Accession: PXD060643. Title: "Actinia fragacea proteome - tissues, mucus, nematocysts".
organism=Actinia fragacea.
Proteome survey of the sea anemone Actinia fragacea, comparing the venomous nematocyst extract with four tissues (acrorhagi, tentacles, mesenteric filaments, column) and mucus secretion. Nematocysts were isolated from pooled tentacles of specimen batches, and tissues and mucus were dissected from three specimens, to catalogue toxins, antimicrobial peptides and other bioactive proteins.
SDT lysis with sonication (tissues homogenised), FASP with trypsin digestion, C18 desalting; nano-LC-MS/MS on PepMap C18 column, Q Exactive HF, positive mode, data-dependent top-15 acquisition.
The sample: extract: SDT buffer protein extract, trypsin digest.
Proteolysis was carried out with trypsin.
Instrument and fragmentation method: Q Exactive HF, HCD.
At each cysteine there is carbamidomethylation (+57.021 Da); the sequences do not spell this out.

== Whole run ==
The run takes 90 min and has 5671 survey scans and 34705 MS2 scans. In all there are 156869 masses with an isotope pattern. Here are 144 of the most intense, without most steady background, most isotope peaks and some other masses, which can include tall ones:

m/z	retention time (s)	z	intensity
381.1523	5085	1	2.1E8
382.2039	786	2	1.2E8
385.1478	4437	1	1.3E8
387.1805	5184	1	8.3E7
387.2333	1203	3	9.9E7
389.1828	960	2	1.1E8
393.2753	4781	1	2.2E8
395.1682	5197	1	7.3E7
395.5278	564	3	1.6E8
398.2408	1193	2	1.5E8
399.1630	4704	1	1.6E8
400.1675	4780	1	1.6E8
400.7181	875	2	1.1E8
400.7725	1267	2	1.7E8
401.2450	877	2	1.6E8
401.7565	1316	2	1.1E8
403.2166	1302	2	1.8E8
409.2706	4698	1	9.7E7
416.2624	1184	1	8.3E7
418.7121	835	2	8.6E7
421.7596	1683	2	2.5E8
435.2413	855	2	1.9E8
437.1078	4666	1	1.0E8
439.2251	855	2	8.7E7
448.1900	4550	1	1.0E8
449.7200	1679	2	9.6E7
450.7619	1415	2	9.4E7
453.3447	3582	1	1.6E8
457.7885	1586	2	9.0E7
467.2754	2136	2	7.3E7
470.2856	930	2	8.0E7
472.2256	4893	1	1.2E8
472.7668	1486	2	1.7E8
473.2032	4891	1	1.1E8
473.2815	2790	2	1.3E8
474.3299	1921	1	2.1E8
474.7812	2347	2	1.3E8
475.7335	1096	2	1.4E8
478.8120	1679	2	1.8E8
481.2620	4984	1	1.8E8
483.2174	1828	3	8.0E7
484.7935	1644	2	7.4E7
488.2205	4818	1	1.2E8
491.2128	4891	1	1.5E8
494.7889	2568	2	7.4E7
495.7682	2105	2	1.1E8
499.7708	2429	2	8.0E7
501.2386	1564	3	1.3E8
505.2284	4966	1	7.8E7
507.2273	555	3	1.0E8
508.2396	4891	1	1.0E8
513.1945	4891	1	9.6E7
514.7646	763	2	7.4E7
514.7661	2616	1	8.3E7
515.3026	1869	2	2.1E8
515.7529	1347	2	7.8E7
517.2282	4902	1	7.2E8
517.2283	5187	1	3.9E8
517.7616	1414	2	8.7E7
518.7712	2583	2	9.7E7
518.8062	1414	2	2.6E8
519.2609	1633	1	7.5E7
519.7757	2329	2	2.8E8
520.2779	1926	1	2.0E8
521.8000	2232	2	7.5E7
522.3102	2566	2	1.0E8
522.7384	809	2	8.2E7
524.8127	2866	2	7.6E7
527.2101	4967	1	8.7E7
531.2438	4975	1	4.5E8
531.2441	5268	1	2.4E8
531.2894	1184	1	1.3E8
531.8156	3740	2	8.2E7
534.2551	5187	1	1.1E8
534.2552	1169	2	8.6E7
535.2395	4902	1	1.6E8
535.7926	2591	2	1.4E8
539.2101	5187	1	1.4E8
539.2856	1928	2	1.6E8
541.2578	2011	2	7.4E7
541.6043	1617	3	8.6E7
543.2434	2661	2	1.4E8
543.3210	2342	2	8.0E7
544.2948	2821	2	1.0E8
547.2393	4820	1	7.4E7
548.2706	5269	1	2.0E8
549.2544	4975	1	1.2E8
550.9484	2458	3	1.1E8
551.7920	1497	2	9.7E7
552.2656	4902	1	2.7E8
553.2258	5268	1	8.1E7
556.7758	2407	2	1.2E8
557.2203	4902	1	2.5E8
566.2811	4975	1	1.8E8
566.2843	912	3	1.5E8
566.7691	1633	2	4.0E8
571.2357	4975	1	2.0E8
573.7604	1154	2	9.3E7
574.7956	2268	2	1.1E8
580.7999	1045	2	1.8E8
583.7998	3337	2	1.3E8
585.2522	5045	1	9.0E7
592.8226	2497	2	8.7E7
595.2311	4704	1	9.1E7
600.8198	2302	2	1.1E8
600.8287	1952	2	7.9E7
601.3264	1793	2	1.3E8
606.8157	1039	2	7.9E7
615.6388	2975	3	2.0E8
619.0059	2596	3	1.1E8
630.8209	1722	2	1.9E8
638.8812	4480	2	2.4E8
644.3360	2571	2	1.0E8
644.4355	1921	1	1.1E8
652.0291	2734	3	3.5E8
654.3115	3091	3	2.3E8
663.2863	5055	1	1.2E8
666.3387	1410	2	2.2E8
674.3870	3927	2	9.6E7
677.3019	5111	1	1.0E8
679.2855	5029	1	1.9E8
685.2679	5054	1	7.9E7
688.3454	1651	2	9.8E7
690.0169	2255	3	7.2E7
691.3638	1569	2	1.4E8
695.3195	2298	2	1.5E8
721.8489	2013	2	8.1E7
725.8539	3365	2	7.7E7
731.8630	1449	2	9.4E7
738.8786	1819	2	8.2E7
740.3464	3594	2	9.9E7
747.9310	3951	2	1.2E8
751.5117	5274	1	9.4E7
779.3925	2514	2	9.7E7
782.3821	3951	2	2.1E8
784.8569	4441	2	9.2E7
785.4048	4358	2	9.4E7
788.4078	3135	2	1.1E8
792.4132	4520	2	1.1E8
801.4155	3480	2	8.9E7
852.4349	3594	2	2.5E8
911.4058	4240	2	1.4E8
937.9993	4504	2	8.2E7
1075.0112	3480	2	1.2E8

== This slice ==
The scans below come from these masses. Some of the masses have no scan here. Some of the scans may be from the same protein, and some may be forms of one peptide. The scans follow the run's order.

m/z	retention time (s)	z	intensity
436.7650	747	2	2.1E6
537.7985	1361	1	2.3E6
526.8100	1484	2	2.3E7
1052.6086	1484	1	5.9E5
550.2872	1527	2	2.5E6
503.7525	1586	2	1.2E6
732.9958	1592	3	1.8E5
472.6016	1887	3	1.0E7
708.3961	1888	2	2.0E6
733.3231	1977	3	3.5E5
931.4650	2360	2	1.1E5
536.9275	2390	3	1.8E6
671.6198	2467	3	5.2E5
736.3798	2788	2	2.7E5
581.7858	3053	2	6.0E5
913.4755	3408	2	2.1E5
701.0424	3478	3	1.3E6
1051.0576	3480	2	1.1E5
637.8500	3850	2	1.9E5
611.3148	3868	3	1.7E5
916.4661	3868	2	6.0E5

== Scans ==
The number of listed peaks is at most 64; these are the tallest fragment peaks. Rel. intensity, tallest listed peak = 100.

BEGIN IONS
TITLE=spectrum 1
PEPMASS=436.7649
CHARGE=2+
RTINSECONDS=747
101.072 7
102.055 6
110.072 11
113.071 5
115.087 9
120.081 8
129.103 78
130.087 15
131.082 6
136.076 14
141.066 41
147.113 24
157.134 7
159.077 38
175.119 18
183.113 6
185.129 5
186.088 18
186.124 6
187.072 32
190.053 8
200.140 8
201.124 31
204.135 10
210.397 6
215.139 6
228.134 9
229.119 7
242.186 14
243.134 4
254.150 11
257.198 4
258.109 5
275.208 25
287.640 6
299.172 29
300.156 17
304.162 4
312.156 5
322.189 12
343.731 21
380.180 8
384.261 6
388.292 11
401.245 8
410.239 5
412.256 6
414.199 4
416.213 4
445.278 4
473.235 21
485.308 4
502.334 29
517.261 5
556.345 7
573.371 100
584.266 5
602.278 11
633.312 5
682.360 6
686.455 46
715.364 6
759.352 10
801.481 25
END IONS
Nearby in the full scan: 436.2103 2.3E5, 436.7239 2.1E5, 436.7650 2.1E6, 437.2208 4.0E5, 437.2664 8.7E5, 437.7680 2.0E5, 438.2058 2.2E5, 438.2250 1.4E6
Rank 1: ADIANLKK
Estimated probability: 99%
From: Amine oxidase (LOC116296883, A0A6P8HWT9, Actinia tenebrosa)
Interpreted peaks:
y1-H2O 129.103
y1-NH3 130.087
y1 147.113
internal IA-CO 157.134
a2 159.077
internal IA 185.129
internal AN 186.088
b2 187.072
internal NL-CO 200.140
internal DI-CO 201.124
internal NL 228.134
internal DI 229.119
internal LK 242.186
y2-H2O 257.198
y2 275.208
internal IAN 299.172
b3 300.156
y6²⁺ 343.731
y3 388.292
y7²⁺ 401.245
internal IANL 412.256
internal DIAN 414.199
y4-NH3 485.308
y4 502.334
y5-NH3 556.345
y5 573.371
y6 686.455
y7 801.481

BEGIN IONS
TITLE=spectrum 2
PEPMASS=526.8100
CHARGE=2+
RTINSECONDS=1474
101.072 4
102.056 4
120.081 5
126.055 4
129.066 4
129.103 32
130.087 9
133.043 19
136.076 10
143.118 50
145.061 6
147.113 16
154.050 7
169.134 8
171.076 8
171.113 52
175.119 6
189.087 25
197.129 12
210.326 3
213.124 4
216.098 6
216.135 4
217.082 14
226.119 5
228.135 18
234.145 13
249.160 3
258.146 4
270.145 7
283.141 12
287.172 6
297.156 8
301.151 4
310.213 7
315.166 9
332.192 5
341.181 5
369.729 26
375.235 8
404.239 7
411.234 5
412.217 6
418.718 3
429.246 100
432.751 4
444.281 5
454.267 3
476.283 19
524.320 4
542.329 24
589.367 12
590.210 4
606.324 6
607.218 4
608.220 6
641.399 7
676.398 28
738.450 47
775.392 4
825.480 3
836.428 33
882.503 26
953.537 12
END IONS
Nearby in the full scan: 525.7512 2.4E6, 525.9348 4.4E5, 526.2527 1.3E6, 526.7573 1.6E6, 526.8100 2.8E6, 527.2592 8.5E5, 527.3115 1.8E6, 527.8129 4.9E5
Rank 1: VAGSPVLPGQK
Estimated probability: 99%
From: Amine oxidase (LOC116296883, A0A6P8HWT9, Actinia tenebrosa)
Interpreted peaks:
immonium Q 101.072
internal AG 129.066
y1-H2O 129.103
y1-NH3 130.087
a2 143.118
internal GS 145.061
y1 147.113
internal PV-CO 169.134
b2 171.113
internal PV 197.129
internal AGS 216.098
b3 228.135
y2-NH3 258.146
internal PGQ 283.141
a4 287.172
b4-H2O 297.156
internal PVL 310.213
b4 315.166
y3 332.192
internal GSPV 341.181
y7²⁺ 369.729
y8-H2O²⁺ 404.239
y4-H2O 411.234
b5 412.217
y4 429.246
y9-H2O²⁺ 432.751
y5 542.329
y6 641.399
y7 738.450
y8 825.480
y9 882.503
y10 953.537

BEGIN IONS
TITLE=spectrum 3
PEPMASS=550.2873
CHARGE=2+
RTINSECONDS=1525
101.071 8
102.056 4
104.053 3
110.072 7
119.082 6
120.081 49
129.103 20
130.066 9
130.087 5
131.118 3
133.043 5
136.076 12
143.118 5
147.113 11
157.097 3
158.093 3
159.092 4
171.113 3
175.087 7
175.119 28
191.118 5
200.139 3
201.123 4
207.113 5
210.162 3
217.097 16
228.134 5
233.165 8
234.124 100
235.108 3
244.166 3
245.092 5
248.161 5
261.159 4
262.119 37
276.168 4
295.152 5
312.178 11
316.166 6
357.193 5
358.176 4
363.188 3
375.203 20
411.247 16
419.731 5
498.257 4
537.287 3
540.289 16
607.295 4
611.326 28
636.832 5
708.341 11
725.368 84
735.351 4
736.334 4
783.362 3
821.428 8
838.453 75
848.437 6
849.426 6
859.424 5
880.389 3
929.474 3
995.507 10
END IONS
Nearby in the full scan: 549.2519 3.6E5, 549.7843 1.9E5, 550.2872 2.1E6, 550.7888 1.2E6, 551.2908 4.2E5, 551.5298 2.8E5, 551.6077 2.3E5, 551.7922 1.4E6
Rank 1: NFLNAEVHR
Estimated probability: 99%
From: Amine oxidase (LOC116296883, A0A6P8HWT9, Actinia tenebrosa)
Interpreted peaks:
immonium E 102.056
immonium H 110.072
immonium F 120.081
y1-NH3 158.093
y1 175.119
internal LN-CO 200.139
internal LN 228.134
internal FL-CO 233.165
a2 234.124
b2-NH3 245.092
internal FL 261.159
b2 262.119
y2-NH3 295.152
y2 312.178
b3-H2O 357.193
b3-NH3 358.176
y6²⁺ 363.188
b3 375.203
y3 411.247
y7²⁺ 419.731
y4 540.289
y5 611.326
y6-NH3 708.341
y6 725.368
y7-NH3 821.428
y7 838.453

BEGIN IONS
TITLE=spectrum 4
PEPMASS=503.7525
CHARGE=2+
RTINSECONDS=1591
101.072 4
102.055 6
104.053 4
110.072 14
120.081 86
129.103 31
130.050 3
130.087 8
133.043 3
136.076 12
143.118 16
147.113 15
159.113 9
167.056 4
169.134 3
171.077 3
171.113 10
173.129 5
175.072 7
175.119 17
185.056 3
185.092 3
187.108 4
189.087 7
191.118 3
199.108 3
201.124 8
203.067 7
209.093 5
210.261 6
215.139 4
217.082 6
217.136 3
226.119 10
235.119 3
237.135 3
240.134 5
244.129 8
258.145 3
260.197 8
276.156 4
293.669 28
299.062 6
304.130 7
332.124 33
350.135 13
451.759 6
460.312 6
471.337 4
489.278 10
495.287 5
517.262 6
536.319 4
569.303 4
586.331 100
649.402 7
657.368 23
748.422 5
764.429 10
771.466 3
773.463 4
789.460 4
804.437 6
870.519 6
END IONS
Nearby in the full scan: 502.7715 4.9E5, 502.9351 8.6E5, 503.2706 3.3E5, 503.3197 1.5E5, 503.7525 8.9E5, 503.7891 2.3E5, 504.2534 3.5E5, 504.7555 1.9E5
Rank 1: DSFAPGASVR
Estimated probability: 99%
From: Uncharacterized protein LOC116298320 (LOC116298320, A0A6P8I545, Actinia tenebrosa)
Interpreted peaks:
immonium F 120.081
internal SV-CO 159.113
a2 175.072
y1 175.119
b2-H2O 185.056
internal SV 187.108
b2 203.067
internal APG 226.119
internal ASV-H2O 240.134
internal ASV 258.145
y6²⁺ 293.669
b3-H2O 332.124
b3 350.135
y5 489.278
y6-NH3 569.303
y6 586.331
y7 657.368
y8 804.437

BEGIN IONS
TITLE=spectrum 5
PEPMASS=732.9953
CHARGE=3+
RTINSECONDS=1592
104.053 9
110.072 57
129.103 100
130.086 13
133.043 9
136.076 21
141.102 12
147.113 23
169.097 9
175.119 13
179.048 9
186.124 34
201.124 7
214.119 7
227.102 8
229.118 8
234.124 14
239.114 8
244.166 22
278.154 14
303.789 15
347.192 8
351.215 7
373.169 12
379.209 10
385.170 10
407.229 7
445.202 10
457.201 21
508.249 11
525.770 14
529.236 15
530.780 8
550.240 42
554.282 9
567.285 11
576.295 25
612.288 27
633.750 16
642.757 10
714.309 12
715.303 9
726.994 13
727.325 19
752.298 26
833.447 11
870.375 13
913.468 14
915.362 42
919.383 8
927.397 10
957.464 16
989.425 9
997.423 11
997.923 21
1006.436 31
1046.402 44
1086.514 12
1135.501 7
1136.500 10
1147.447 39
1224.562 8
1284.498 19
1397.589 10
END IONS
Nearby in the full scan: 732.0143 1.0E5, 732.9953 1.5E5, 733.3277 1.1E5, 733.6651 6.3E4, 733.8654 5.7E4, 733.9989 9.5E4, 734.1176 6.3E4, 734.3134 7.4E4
Rank 1: GKGTNGEGVLHTMYSDGACSR
Estimated probability: 99%
From: Amine oxidase (LOC116296883, A0A6P8HWT9, Actinia tenebrosa)
Interpreted peaks:
immonium M 104.053
immonium H 110.072
immonium C(cam) 133.043
immonium Y 136.076
b2-NH3 169.097
y1 175.119
b2 186.124
internal HT 239.114
b11²⁺ 525.770
y5 550.240
b12-H2O²⁺ 567.285
b12²⁺ 576.295
y11-H2O²⁺ 633.750
y11²⁺ 642.757
prec-H2O³⁺ 726.994
prec-NH3³⁺ 727.325
y7 752.298
y16²⁺ 870.375
b10 913.468
y8 915.362
y17²⁺ 927.397
y19-H2O²⁺ 997.423
y19-NH3²⁺ 997.923
y19²⁺ 1006.436
y9 1046.402
y10 1147.447
y11 1284.498
y12 1397.589

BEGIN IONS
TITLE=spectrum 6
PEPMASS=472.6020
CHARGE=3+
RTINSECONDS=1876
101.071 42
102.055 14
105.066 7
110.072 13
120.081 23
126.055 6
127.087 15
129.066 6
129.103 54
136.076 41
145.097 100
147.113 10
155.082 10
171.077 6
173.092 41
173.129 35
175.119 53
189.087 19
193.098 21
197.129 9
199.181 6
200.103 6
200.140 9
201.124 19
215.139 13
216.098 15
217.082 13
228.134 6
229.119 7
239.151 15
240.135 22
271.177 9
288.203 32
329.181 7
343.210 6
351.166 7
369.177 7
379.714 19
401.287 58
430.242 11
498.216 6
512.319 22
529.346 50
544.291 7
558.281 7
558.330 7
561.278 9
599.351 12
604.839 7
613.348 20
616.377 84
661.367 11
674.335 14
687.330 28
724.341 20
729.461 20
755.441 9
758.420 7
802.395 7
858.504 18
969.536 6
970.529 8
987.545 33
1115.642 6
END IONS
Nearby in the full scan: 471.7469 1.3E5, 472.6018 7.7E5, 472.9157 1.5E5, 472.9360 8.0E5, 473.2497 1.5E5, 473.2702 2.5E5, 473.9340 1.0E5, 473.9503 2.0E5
Rank 1: TAQKEELSQLIR
Estimated probability: 99%
From: Amine oxidase (LOC116296883, A0A6P8HWT9, Actinia tenebrosa)
Interpreted peaks:
immonium Q 101.071
immonium E 102.055
a2 145.097
b2-H2O 155.082
b2 173.092
internal LS-CO 173.129
y1 175.119
internal AQ 200.103
internal LS 201.124
internal SQ 216.098
y2-NH3 271.177
y2 288.203
internal LSQ 329.181
y3 401.287
y4-NH3 512.319
y4 529.346
y9²⁺ 558.330
y5-NH3 599.351
y10-H2O²⁺ 613.348
y5 616.377
b6 687.330
y6 729.461
y7 858.504
y8-H2O 969.536
y8-NH3 970.529
y8 987.545
y9 1115.642

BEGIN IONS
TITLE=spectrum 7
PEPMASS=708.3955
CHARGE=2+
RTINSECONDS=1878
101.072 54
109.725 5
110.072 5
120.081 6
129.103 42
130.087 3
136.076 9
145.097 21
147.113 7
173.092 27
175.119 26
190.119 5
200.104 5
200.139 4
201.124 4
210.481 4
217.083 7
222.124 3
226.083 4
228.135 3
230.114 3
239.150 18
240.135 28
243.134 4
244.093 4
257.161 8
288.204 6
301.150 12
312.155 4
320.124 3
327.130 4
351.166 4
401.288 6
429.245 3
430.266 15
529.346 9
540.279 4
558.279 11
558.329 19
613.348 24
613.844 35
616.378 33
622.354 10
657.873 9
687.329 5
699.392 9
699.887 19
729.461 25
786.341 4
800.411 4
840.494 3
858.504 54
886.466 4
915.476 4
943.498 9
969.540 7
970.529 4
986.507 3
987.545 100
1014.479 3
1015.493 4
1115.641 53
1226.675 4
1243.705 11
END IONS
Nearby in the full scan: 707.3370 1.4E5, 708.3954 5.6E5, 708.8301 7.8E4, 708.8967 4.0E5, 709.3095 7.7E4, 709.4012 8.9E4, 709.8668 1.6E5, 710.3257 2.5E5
The same neutral mass as scan 6, at another charge and at about the same time. Shared peaks include scan 6's y3, y4, y5, y6, y7, y8, y9 and y9²⁺.
Rank 1: TAQKEELSQLIR
Estimated probability: 99%
From: Amine oxidase (LOC116296883, A0A6P8HWT9, Actinia tenebrosa)
Interpreted peaks:
immonium Q 101.072
a2 145.097
b2 173.092
y1 175.119
internal AQ 200.104
internal LS 201.124
internal EL 243.134
internal QK 257.161
y2 288.204
b3 301.150
y3 401.288
b4 429.245
y4 529.346
b5-H2O 540.279
y9²⁺ 558.329
y10-H2O²⁺ 613.348
y10-NH3²⁺ 613.844
y5 616.378
y10²⁺ 622.354
y11²⁺ 657.873
b6 687.329
prec-H2O²⁺ 699.392
prec-NH3²⁺ 699.887
y6 729.461
b7 800.411
y7-H2O 840.494
y7 858.504
y8-H2O 969.540
y8-NH3 970.529
y8 987.545
y9 1115.641
y10-NH3 1226.675
y10 1243.705

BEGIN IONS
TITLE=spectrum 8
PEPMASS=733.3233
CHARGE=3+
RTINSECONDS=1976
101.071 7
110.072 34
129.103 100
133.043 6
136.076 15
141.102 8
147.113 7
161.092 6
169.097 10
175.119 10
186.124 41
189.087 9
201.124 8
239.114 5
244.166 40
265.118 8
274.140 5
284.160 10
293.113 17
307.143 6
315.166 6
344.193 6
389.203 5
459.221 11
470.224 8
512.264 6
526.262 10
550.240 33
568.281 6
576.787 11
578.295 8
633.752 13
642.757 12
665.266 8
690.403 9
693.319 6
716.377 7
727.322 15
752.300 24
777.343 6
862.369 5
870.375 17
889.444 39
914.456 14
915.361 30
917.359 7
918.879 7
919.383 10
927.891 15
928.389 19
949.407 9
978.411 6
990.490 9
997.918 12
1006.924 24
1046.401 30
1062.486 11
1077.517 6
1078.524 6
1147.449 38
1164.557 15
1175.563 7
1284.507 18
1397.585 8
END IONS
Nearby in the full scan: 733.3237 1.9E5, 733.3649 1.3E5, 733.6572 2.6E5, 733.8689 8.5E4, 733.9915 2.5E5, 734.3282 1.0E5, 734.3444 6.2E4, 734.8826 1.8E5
Against scan 5, this peptide measures about 0.98 Da heavier. Recurring here: that scan's y7, y8, y9, y10, y11, y11²⁺, y12 and y16²⁺. Moved by the same mass, divided by the ion's charge: that scan's b10 to 914.456, b11²⁺ to 526.262, b12²⁺ to 576.787, y17²⁺ to 927.891, y19²⁺ to 1006.924.
Rank 1: GKGTN(deam)GEGVLHTMYSDGACSR
Estimated probability: 99%
From: Amine oxidase (LOC116296883, A0A6P8HWT9, Actinia tenebrosa)
Interpreted peaks:
immonium H 110.072
immonium C(cam) 133.043
immonium Y 136.076
b2-NH3 169.097
y1 175.119
b2 186.124
internal HT 239.114
b4 344.193
b5 459.221
b11²⁺ 526.262
y5 550.240
b12²⁺ 576.787
y11-H2O²⁺ 633.752
y11²⁺ 642.757
y6 665.266
prec-H2O³⁺ 727.322
y7 752.300
y14²⁺ 777.343
y16²⁺ 870.375
b10 914.456
y8 915.361
y17-H2O²⁺ 918.879
y17-NH3²⁺ 919.383
y17²⁺ 927.891
y17²⁺ iso1 928.389
y18²⁺ 978.411
y19-H2O²⁺ 997.918
y19²⁺ 1006.924
y9 1046.401
y10 1147.449
y11 1284.507
y12 1397.585

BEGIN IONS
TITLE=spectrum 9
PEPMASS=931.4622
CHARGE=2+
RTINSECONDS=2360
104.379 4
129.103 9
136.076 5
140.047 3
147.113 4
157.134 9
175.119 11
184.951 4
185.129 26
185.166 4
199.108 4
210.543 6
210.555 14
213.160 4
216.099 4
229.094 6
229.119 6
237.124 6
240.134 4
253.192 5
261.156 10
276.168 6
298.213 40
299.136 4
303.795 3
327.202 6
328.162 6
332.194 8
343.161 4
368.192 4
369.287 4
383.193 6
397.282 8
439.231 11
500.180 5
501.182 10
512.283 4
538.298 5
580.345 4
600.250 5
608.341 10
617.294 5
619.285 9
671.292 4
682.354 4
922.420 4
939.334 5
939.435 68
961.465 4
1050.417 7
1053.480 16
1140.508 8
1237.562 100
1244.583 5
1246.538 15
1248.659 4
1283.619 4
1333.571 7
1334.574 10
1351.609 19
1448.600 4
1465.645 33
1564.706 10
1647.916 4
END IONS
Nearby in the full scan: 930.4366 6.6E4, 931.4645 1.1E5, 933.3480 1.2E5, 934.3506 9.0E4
Rank 1: AIIVNNPSNPCGSVYTR
Estimated probability: 90%
From: Tyrosine aminotransferase (LOC116288334, A0A6P8H657, Actinia tenebrosa)
Interpreted peaks:
immonium Y 136.076
a2 157.134
y1 175.119
b2 185.129
internal IV-CO 185.166
internal IV 213.160
internal NN 229.094
y2 276.168
b3 298.213
internal NPS 299.136
internal IVN 327.202
internal VNN 328.162
a4 369.287
b4 397.282
y3 439.231
y4 538.298
b6-NH3 608.341
y11²⁺ 619.285
y6 682.354
y8-NH3 922.420
y8 939.435
y9 1053.480
y10 1140.508
y11 1237.562
y12-NH3 1334.574
y12 1351.609
y13 1465.645
y14 1564.706

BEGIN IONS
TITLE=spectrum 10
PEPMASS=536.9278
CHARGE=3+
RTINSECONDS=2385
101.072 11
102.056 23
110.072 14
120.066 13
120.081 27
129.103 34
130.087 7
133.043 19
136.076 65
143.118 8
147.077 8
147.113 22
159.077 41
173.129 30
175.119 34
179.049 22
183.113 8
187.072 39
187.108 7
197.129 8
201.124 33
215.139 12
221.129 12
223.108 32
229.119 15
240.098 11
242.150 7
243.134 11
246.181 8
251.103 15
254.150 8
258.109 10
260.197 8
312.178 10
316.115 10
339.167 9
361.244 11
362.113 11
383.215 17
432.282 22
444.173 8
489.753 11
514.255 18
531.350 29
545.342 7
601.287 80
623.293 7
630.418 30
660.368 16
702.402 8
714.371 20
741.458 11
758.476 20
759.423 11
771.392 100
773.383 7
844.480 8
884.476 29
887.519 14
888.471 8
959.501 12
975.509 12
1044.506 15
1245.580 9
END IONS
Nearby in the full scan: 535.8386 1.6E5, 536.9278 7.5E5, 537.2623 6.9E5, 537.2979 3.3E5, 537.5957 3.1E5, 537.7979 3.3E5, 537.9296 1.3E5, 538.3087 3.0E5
Rank 1: ISYSNCLGISMAHR
Estimated probability: 99%
From: Amine oxidase (LOC116296883, A0A6P8HWT9, Actinia tenebrosa)
Interpreted peaks:
immonium H 110.072
immonium C(cam) 133.043
immonium Y 136.076
a2 173.129
y1 175.119
b2-H2O 183.113
b2 201.124
internal SY-CO 223.108
internal SY 251.103
y2 312.178
internal SNC 362.113
y3 383.215
y4 514.255
y5 601.287
y11²⁺ 623.293
y6 714.371
y7 771.392
y8 884.476
y9 1044.506
y11 1245.580

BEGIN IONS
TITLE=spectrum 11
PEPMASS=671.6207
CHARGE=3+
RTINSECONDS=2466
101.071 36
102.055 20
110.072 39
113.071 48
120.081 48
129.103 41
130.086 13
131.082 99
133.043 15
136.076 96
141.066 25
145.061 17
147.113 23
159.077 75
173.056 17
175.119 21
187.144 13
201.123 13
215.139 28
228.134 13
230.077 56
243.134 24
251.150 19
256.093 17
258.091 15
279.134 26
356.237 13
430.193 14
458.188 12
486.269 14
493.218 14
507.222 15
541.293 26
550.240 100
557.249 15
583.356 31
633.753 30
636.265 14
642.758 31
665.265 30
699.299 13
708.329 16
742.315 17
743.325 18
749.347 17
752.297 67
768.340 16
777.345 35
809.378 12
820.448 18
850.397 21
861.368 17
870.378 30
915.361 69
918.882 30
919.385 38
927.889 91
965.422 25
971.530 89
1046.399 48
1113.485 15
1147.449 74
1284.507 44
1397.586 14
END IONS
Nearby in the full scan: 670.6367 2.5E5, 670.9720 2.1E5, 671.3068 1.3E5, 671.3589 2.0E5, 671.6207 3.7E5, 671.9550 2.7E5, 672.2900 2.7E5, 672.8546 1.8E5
Relative to scan 8, the neutral mass is about 185.11 Da lighter. Recurring here: scan 8's y9, y10, y11, y11²⁺, y12, y14²⁺, y16²⁺ and y17²⁺.
Rank 1: GTN(deam)GEGVLHTMYSDGACSR
Estimated probability: 90%
From: Amine oxidase (LOC116296883, A0A6P8HWT9, Actinia tenebrosa)
Interpreted peaks:
immonium E 102.055
immonium H 110.072
a2 131.082
immonium C(cam) 133.043
immonium Y 136.076
b2-H2O 141.066
internal N(deam)G-CO 145.061
b2 159.077
internal N(deam)G 173.056
y1 175.119
internal LH 251.150
b3-H2O 256.093
y8²⁺ 458.188
y4 493.218
y5 550.240
y11-H2O²⁺ 633.753
y11²⁺ 642.758
y6 665.265
y12²⁺ 699.299
y7 752.297
y14-H2O²⁺ 768.340
y14²⁺ 777.345
y16-H2O²⁺ 861.368
y16²⁺ 870.378
y8 915.361
y17-H2O²⁺ 918.882
y17-H2O²⁺ iso1 919.385
y17²⁺ 927.889
y9 1046.399
y10 1147.449
y11 1284.507
y12 1397.586

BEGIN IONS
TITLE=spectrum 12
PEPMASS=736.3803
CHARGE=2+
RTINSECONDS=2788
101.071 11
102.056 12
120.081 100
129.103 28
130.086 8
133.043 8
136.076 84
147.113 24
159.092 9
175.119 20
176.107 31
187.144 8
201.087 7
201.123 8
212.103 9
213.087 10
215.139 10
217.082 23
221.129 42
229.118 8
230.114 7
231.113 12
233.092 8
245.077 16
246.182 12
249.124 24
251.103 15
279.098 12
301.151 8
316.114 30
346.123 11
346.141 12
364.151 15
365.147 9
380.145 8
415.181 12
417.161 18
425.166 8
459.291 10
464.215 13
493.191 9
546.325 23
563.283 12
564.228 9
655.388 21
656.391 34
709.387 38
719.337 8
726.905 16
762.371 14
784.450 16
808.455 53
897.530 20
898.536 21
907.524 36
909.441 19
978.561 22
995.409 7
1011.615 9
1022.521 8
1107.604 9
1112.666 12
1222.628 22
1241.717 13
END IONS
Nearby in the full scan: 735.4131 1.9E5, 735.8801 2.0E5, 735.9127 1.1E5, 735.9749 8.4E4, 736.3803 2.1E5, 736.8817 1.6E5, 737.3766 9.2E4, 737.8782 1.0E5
Rank 1: FTDEAVVYSNVVK isolated at M+1
Estimated probability: 99%
From: Uncharacterized protein LOC116298320 (LOC116298320, A0A6P8I545, Actinia tenebrosa)
Interpreted peaks:
immonium E 102.056
immonium F 120.081
y1-H2O 129.103
y1-NH3 130.086
immonium Y 136.076
y1 147.113
internal EA 201.087
internal TD 217.082
a2 221.129
b2-H2O 231.113
internal YS-H2O 233.092
internal DE 245.077
y2 246.182
b2 249.124
internal YS 251.103
internal SNV 301.151
internal DEA 316.114
internal TDE 346.123
b3-H2O 346.141
b3 364.151
internal YSN 365.147
internal DEAV 415.181
internal TDEA 417.161
y4 459.291
internal VYSN 464.215
b4 493.191
y5 546.325
b5 564.228
y6 709.387
b7 762.371
y7 808.455
y8 907.524
y9 978.561
y10 1107.604
y11 1222.628

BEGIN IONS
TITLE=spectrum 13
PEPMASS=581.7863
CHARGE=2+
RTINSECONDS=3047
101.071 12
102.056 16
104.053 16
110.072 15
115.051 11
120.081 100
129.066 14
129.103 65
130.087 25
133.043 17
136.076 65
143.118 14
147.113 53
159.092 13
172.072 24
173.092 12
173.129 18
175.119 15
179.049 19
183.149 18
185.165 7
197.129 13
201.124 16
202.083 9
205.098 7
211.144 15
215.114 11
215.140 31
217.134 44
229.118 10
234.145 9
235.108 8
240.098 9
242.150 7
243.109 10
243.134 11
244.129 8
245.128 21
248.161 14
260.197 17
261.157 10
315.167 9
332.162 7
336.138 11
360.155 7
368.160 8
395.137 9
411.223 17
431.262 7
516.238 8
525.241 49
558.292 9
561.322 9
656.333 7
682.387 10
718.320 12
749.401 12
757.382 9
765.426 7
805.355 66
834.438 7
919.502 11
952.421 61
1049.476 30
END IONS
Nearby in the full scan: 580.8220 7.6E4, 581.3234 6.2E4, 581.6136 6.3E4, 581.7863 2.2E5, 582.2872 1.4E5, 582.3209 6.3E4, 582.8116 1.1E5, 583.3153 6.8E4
Rank 1: IPFSCFYTK
Estimated probability: 99%
From: Uncharacterized protein LOC116298320 (LOC116298320, A0A6P8I545, Actinia tenebrosa)
Interpreted peaks:
immonium F 120.081
y1-H2O 129.103
y1-NH3 130.087
immonium C(cam) 133.043
immonium Y 136.076
y1 147.113
a2 183.149
b2 211.144
internal PF-CO 217.134
internal FS 235.108
internal PF 245.128
y2 248.161
internal PFS 332.162
internal FSC 395.137
y3 411.223
y8-H2O²⁺ 516.238
y8²⁺ 525.241
y4 558.292
y5 718.320
y6 805.355
y7 952.421
y8 1049.476

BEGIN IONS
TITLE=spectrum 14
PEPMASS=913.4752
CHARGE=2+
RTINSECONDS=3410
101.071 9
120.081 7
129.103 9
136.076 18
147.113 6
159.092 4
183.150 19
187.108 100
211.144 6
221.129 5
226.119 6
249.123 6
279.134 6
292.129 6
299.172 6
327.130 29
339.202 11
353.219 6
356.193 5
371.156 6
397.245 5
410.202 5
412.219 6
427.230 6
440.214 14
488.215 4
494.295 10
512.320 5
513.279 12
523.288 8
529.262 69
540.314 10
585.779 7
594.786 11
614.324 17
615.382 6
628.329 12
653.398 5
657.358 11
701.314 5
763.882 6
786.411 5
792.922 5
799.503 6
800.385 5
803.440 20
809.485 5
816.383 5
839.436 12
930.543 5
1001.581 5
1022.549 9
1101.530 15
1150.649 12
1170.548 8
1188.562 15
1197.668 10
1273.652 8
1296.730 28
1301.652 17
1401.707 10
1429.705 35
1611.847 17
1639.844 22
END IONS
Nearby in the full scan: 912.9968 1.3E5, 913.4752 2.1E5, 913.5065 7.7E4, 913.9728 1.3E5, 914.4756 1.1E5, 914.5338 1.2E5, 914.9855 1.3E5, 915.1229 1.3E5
Rank 1: RIQDTPQFDSIQPIPA
Estimated probability: 99%
From: Amine oxidase (LOC116296883, A0A6P8HWT9, Actinia tenebrosa)
Interpreted peaks:
immonium Q 101.071
immonium F 120.081
y2 187.108
internal IQP 339.202
y4 397.245
internal PQFD 488.215
b4 513.279
b10-H2O²⁺ 585.779
b10²⁺ 594.786
b5 614.324
b13²⁺ 763.882
b7 839.436
b9 1101.530
b10-H2O 1170.548
b10 1188.562
a11 1273.652
b11 1301.652
a12 1401.707
b12 1429.705
a14 1611.847
b14 1639.844

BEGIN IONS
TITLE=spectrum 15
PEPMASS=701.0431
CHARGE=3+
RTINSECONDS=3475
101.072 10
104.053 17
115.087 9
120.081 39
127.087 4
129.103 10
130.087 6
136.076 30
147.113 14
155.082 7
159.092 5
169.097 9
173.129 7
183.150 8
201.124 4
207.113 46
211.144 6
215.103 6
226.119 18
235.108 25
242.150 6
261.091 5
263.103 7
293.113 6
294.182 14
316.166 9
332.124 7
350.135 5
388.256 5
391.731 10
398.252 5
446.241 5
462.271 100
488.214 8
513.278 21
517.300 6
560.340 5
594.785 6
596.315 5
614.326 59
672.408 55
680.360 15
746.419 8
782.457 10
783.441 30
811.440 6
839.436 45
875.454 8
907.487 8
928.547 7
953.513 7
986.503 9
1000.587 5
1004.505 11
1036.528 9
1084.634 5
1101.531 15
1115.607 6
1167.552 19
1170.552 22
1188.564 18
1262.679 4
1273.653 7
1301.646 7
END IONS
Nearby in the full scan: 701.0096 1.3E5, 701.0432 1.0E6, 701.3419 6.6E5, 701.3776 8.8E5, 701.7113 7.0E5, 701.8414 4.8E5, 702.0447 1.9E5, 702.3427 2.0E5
Relative to scan 14, the neutral mass is about 275.17 Da heavier. The peaks in common include that scan's b4, b5, b7, b9, b10, b10²⁺ and b11. Shifted by that mass: scan 14's y2 to 462.271 (y4 here), y4 to 672.408 (y6 here).
Rank 1: RIQDTPQFDSIQPIPAFK
Estimated probability: 99%
From: Amine oxidase (LOC116296883, A0A6P8HWT9, Actinia tenebrosa)
Interpreted peaks:
immonium Q 101.072
immonium F 120.081
b2-NH3²⁺ 127.087
y1-H2O 129.103
y1-NH3 130.087
y1 147.113
internal PA 169.097
internal SI-CO 173.129
internal PI-CO 183.150
internal SI 201.124
internal PI 211.144
internal PQ 226.119
internal IQ 242.150
internal FD 263.103
y2 294.182
internal PAF 316.166
internal FDS-H2O 332.124
internal FDS 350.135
b3 398.252
y4 462.271
internal PQFD 488.214
b4 513.278
b10²⁺ 594.785
b5-H2O 596.315
b5 614.326
y6 672.408
y7-NH3 783.441
a7 811.440
b7 839.436
b8 986.503
y9 1000.587
b9 1101.531
y10 1115.607
b10-H2O 1170.552
b10 1188.564
y11 1262.679
a11 1273.653
b11 1301.646
Looks chimeric with: SFMENIYELQK [z=2] - b2 235.108, y3 388.256, y4 517.300, y5 680.360, y7 907.487, y8 1036.528

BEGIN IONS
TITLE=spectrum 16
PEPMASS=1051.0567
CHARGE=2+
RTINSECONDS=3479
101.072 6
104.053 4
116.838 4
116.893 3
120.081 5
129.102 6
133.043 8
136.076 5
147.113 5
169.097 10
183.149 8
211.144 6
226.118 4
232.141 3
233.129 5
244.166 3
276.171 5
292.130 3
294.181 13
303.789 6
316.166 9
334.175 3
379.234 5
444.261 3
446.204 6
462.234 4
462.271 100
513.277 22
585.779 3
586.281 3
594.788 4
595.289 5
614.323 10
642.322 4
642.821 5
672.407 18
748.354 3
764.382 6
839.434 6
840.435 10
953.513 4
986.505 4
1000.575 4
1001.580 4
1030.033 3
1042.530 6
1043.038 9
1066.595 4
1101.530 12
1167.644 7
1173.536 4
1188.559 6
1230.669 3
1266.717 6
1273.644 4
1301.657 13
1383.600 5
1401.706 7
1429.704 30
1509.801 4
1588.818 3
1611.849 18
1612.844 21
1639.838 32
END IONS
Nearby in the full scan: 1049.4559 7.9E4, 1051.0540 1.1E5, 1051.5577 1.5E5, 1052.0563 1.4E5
The same neutral mass as scan 15, at another charge and at about the same time. Shared peaks include scan 15's b10, b10²⁺, b11, y1, y2, y4, y6 and y9.
Rank 1: RIQDTPQFDSIQPIPAFK
Estimated probability: 99%
From: Amine oxidase (LOC116296883, A0A6P8HWT9, Actinia tenebrosa)
Interpreted peaks:
immonium Q 101.072
immonium F 120.081
y1-H2O 129.102
y1 147.113
internal PA 169.097
internal PI-CO 183.149
internal PI 211.144
internal PQ 226.118
y2-H2O 276.171
y2 294.181
internal PAF 316.166
internal PIPA 379.234
y4-H2O 444.261
y4 462.271
b4 513.277
b10-H2O²⁺ 585.779
b10-NH3²⁺ 586.281
b10²⁺ 594.788
b10²⁺ iso1 595.289
b5 614.323
b11-H2O²⁺ 642.322
b11-NH3²⁺ 642.821
y6 672.407
b7 839.434
b8 986.505
y9 1000.575
y9 iso1 1001.580
prec-NH3²⁺ 1042.530
prec-NH3²⁺ iso1 1043.038
b9 1101.530
b10 1188.559
a11 1273.644
b11 1301.657
a12 1401.706
b12 1429.704
y14 1588.818
a14 1611.849
a14 iso1 1612.844
b14 1639.838

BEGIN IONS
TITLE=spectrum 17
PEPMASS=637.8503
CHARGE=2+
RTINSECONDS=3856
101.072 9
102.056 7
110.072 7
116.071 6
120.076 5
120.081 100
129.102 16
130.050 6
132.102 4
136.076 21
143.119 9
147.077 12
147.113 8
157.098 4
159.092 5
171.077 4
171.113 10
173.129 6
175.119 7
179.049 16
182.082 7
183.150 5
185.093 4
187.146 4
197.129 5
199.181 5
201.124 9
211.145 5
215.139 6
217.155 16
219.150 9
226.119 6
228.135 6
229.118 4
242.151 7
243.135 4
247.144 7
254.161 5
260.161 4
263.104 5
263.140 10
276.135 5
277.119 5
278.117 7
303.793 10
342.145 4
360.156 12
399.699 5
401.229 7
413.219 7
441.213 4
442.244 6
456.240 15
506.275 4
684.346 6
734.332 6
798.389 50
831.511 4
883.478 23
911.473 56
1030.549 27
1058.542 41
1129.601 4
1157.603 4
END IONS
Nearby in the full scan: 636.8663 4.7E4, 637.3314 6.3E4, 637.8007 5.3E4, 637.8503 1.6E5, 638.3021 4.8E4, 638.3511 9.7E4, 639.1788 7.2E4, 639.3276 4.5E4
Rank 1: RPFPGENIFVV
Estimated probability: 99%
From: Amine oxidase (LOC116296883, A0A6P8HWT9, Actinia tenebrosa)
Interpreted peaks:
immonium E 102.056
immonium F 120.081
y2 217.155
internal FV-CO 219.150
internal NI 228.135
internal FV 247.144
b2 254.161
b7²⁺ 399.699
b3 401.229
b8²⁺ 456.240
b6 684.346
b7 798.389
a8 883.478
b8 911.473
a9 1030.549
b9 1058.542
b10 1157.603

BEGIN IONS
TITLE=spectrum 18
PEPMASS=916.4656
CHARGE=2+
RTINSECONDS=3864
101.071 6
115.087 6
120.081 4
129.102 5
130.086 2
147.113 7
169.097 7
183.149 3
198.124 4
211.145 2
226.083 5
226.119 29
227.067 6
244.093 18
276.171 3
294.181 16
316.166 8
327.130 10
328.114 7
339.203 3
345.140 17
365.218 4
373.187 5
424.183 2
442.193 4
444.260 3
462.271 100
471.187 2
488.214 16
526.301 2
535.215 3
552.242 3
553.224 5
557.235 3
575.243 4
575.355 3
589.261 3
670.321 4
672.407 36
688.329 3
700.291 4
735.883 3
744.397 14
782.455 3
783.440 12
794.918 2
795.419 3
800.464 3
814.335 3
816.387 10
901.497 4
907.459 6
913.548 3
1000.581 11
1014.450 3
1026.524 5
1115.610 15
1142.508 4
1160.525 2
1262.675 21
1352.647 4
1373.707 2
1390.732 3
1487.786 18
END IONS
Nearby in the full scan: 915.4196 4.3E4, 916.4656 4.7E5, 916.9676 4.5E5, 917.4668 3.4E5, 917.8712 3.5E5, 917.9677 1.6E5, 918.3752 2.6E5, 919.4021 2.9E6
Against scan 16, this peptide measures about 269.18 Da lighter. Recurring here: scan 16's y1, y2, y4, y6 and y9. Moved by the same mass: that scan's b4 to 244.093 (b2 here), b5 to 345.140 (b3 here), b12 to 1160.525 (b10 here).
Rank 1: QDTPQFDSIQPIPAFK
Estimated probability: 99%
From: Amine oxidase (LOC116296883, A0A6P8HWT9, Actinia tenebrosa)
Interpreted peaks:
a1 101.071
immonium F 120.081
y1-H2O 129.102
y1-NH3 130.086
y1 147.113
internal PA 169.097
internal PI-CO 183.149
internal PQ-CO 198.124
internal PI 211.145
b2-H2O 226.083
internal PQ 226.119
b2-NH3 227.067
b2 244.093
y2-H2O 276.171
y2 294.181
internal PAF 316.166
b3-H2O 327.130
b3-NH3 328.114
internal IQP 339.203
b3 345.140
y3 365.218
internal PQF 373.187
b4-H2O 424.183
b4 442.193
y4-H2O 444.260
y4 462.271
internal PQFD 488.214
internal PIPAF 526.301
b5-H2O 552.242
b5-NH3 553.224
internal PQFDS 575.243
y5 575.355
y6 672.407
internal PQFDSI 688.329
b6-NH3 700.291
y13-NH3²⁺ 735.883
y13²⁺ 744.397
y7-NH3 783.440
y14²⁺ 794.918
y14²⁺ iso1 795.419
y7 800.464
b7-H2O 814.335
prec-H2O²⁺ 907.459
y8 913.548
y9 1000.581
b9-H2O 1014.450
y10 1115.610
b10-H2O 1142.508
b10 1160.525
y11 1262.675
b12-H2O 1352.647
y12-NH3 1373.707
y12 1390.732
y13 1487.786

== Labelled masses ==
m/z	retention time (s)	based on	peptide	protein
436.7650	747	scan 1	ADIANLKK	Amine oxidase (A0A6P8HWT9)
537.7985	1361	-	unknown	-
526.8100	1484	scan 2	VAGSPVLPGQK	Amine oxidase (A0A6P8HWT9)
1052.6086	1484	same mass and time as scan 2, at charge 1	VAGSPVLPGQK	Amine oxidase (A0A6P8HWT9)
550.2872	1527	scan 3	NFLNAEVHR	Amine oxidase (A0A6P8HWT9)
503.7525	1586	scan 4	DSFAPGASVR	Uncharacterized protein LOC116298320 (A0A6P8I545)
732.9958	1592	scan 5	GKGTNGEGVLHTMYSDGACSR	Amine oxidase (A0A6P8HWT9)
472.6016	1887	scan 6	TAQKEELSQLIR	Amine oxidase (A0A6P8HWT9)
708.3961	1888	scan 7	TAQKEELSQLIR	Amine oxidase (A0A6P8HWT9)
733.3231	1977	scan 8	GKGTN(deam)GEGVLHTMYSDGACSR	Amine oxidase (A0A6P8HWT9)
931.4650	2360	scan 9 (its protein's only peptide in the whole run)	AIIVNNPSNPCGSVYTR	Tyrosine aminotransferase (A0A6P8H657) (rests on one peptide)
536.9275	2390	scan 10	ISYSNCLGISMAHR	Amine oxidase (A0A6P8HWT9)
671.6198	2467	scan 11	GTN(deam)GEGVLHTMYSDGACSR	Amine oxidase (A0A6P8HWT9)
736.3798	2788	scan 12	FTDEAVVYSNVVK isolated at M+1	Uncharacterized protein LOC116298320 (A0A6P8I545)
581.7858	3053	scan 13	IPFSCFYTK	Uncharacterized protein LOC116298320 (A0A6P8I545)
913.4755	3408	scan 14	RIQDTPQFDSIQPIPA	Amine oxidase (A0A6P8HWT9)
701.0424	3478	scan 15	RIQDTPQFDSIQPIPAFK	Amine oxidase (A0A6P8HWT9)
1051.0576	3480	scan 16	RIQDTPQFDSIQPIPAFK	Amine oxidase (A0A6P8HWT9)
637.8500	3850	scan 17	RPFPGENIFVV	Amine oxidase (A0A6P8HWT9)
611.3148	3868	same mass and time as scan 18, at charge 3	QDTPQFDSIQPIPAFK	Amine oxidase (A0A6P8HWT9)
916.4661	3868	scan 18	QDTPQFDSIQPIPAFK	Amine oxidase (A0A6P8HWT9)

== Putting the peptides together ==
- Scans 1, 2, 3, 5, 6, 7, 8, 10, 11, 14, 15, 16, 17 and 18: 11 peptides of Amine oxidase (LOC116296883, A0A6P8HWT9, Actinia tenebrosa). These scans cover residues 354-371, 386-396, 398-432, 435-451, 496-506 and 546-557 of its 564 residues.
- Scans 4, 12 and 13: 3 peptides of Uncharacterized protein LOC116298320 (LOC116298320, A0A6P8I545, Actinia tenebrosa). These scans cover residues 925-934, 988-1000 and 1016-1024 of its 1265 residues.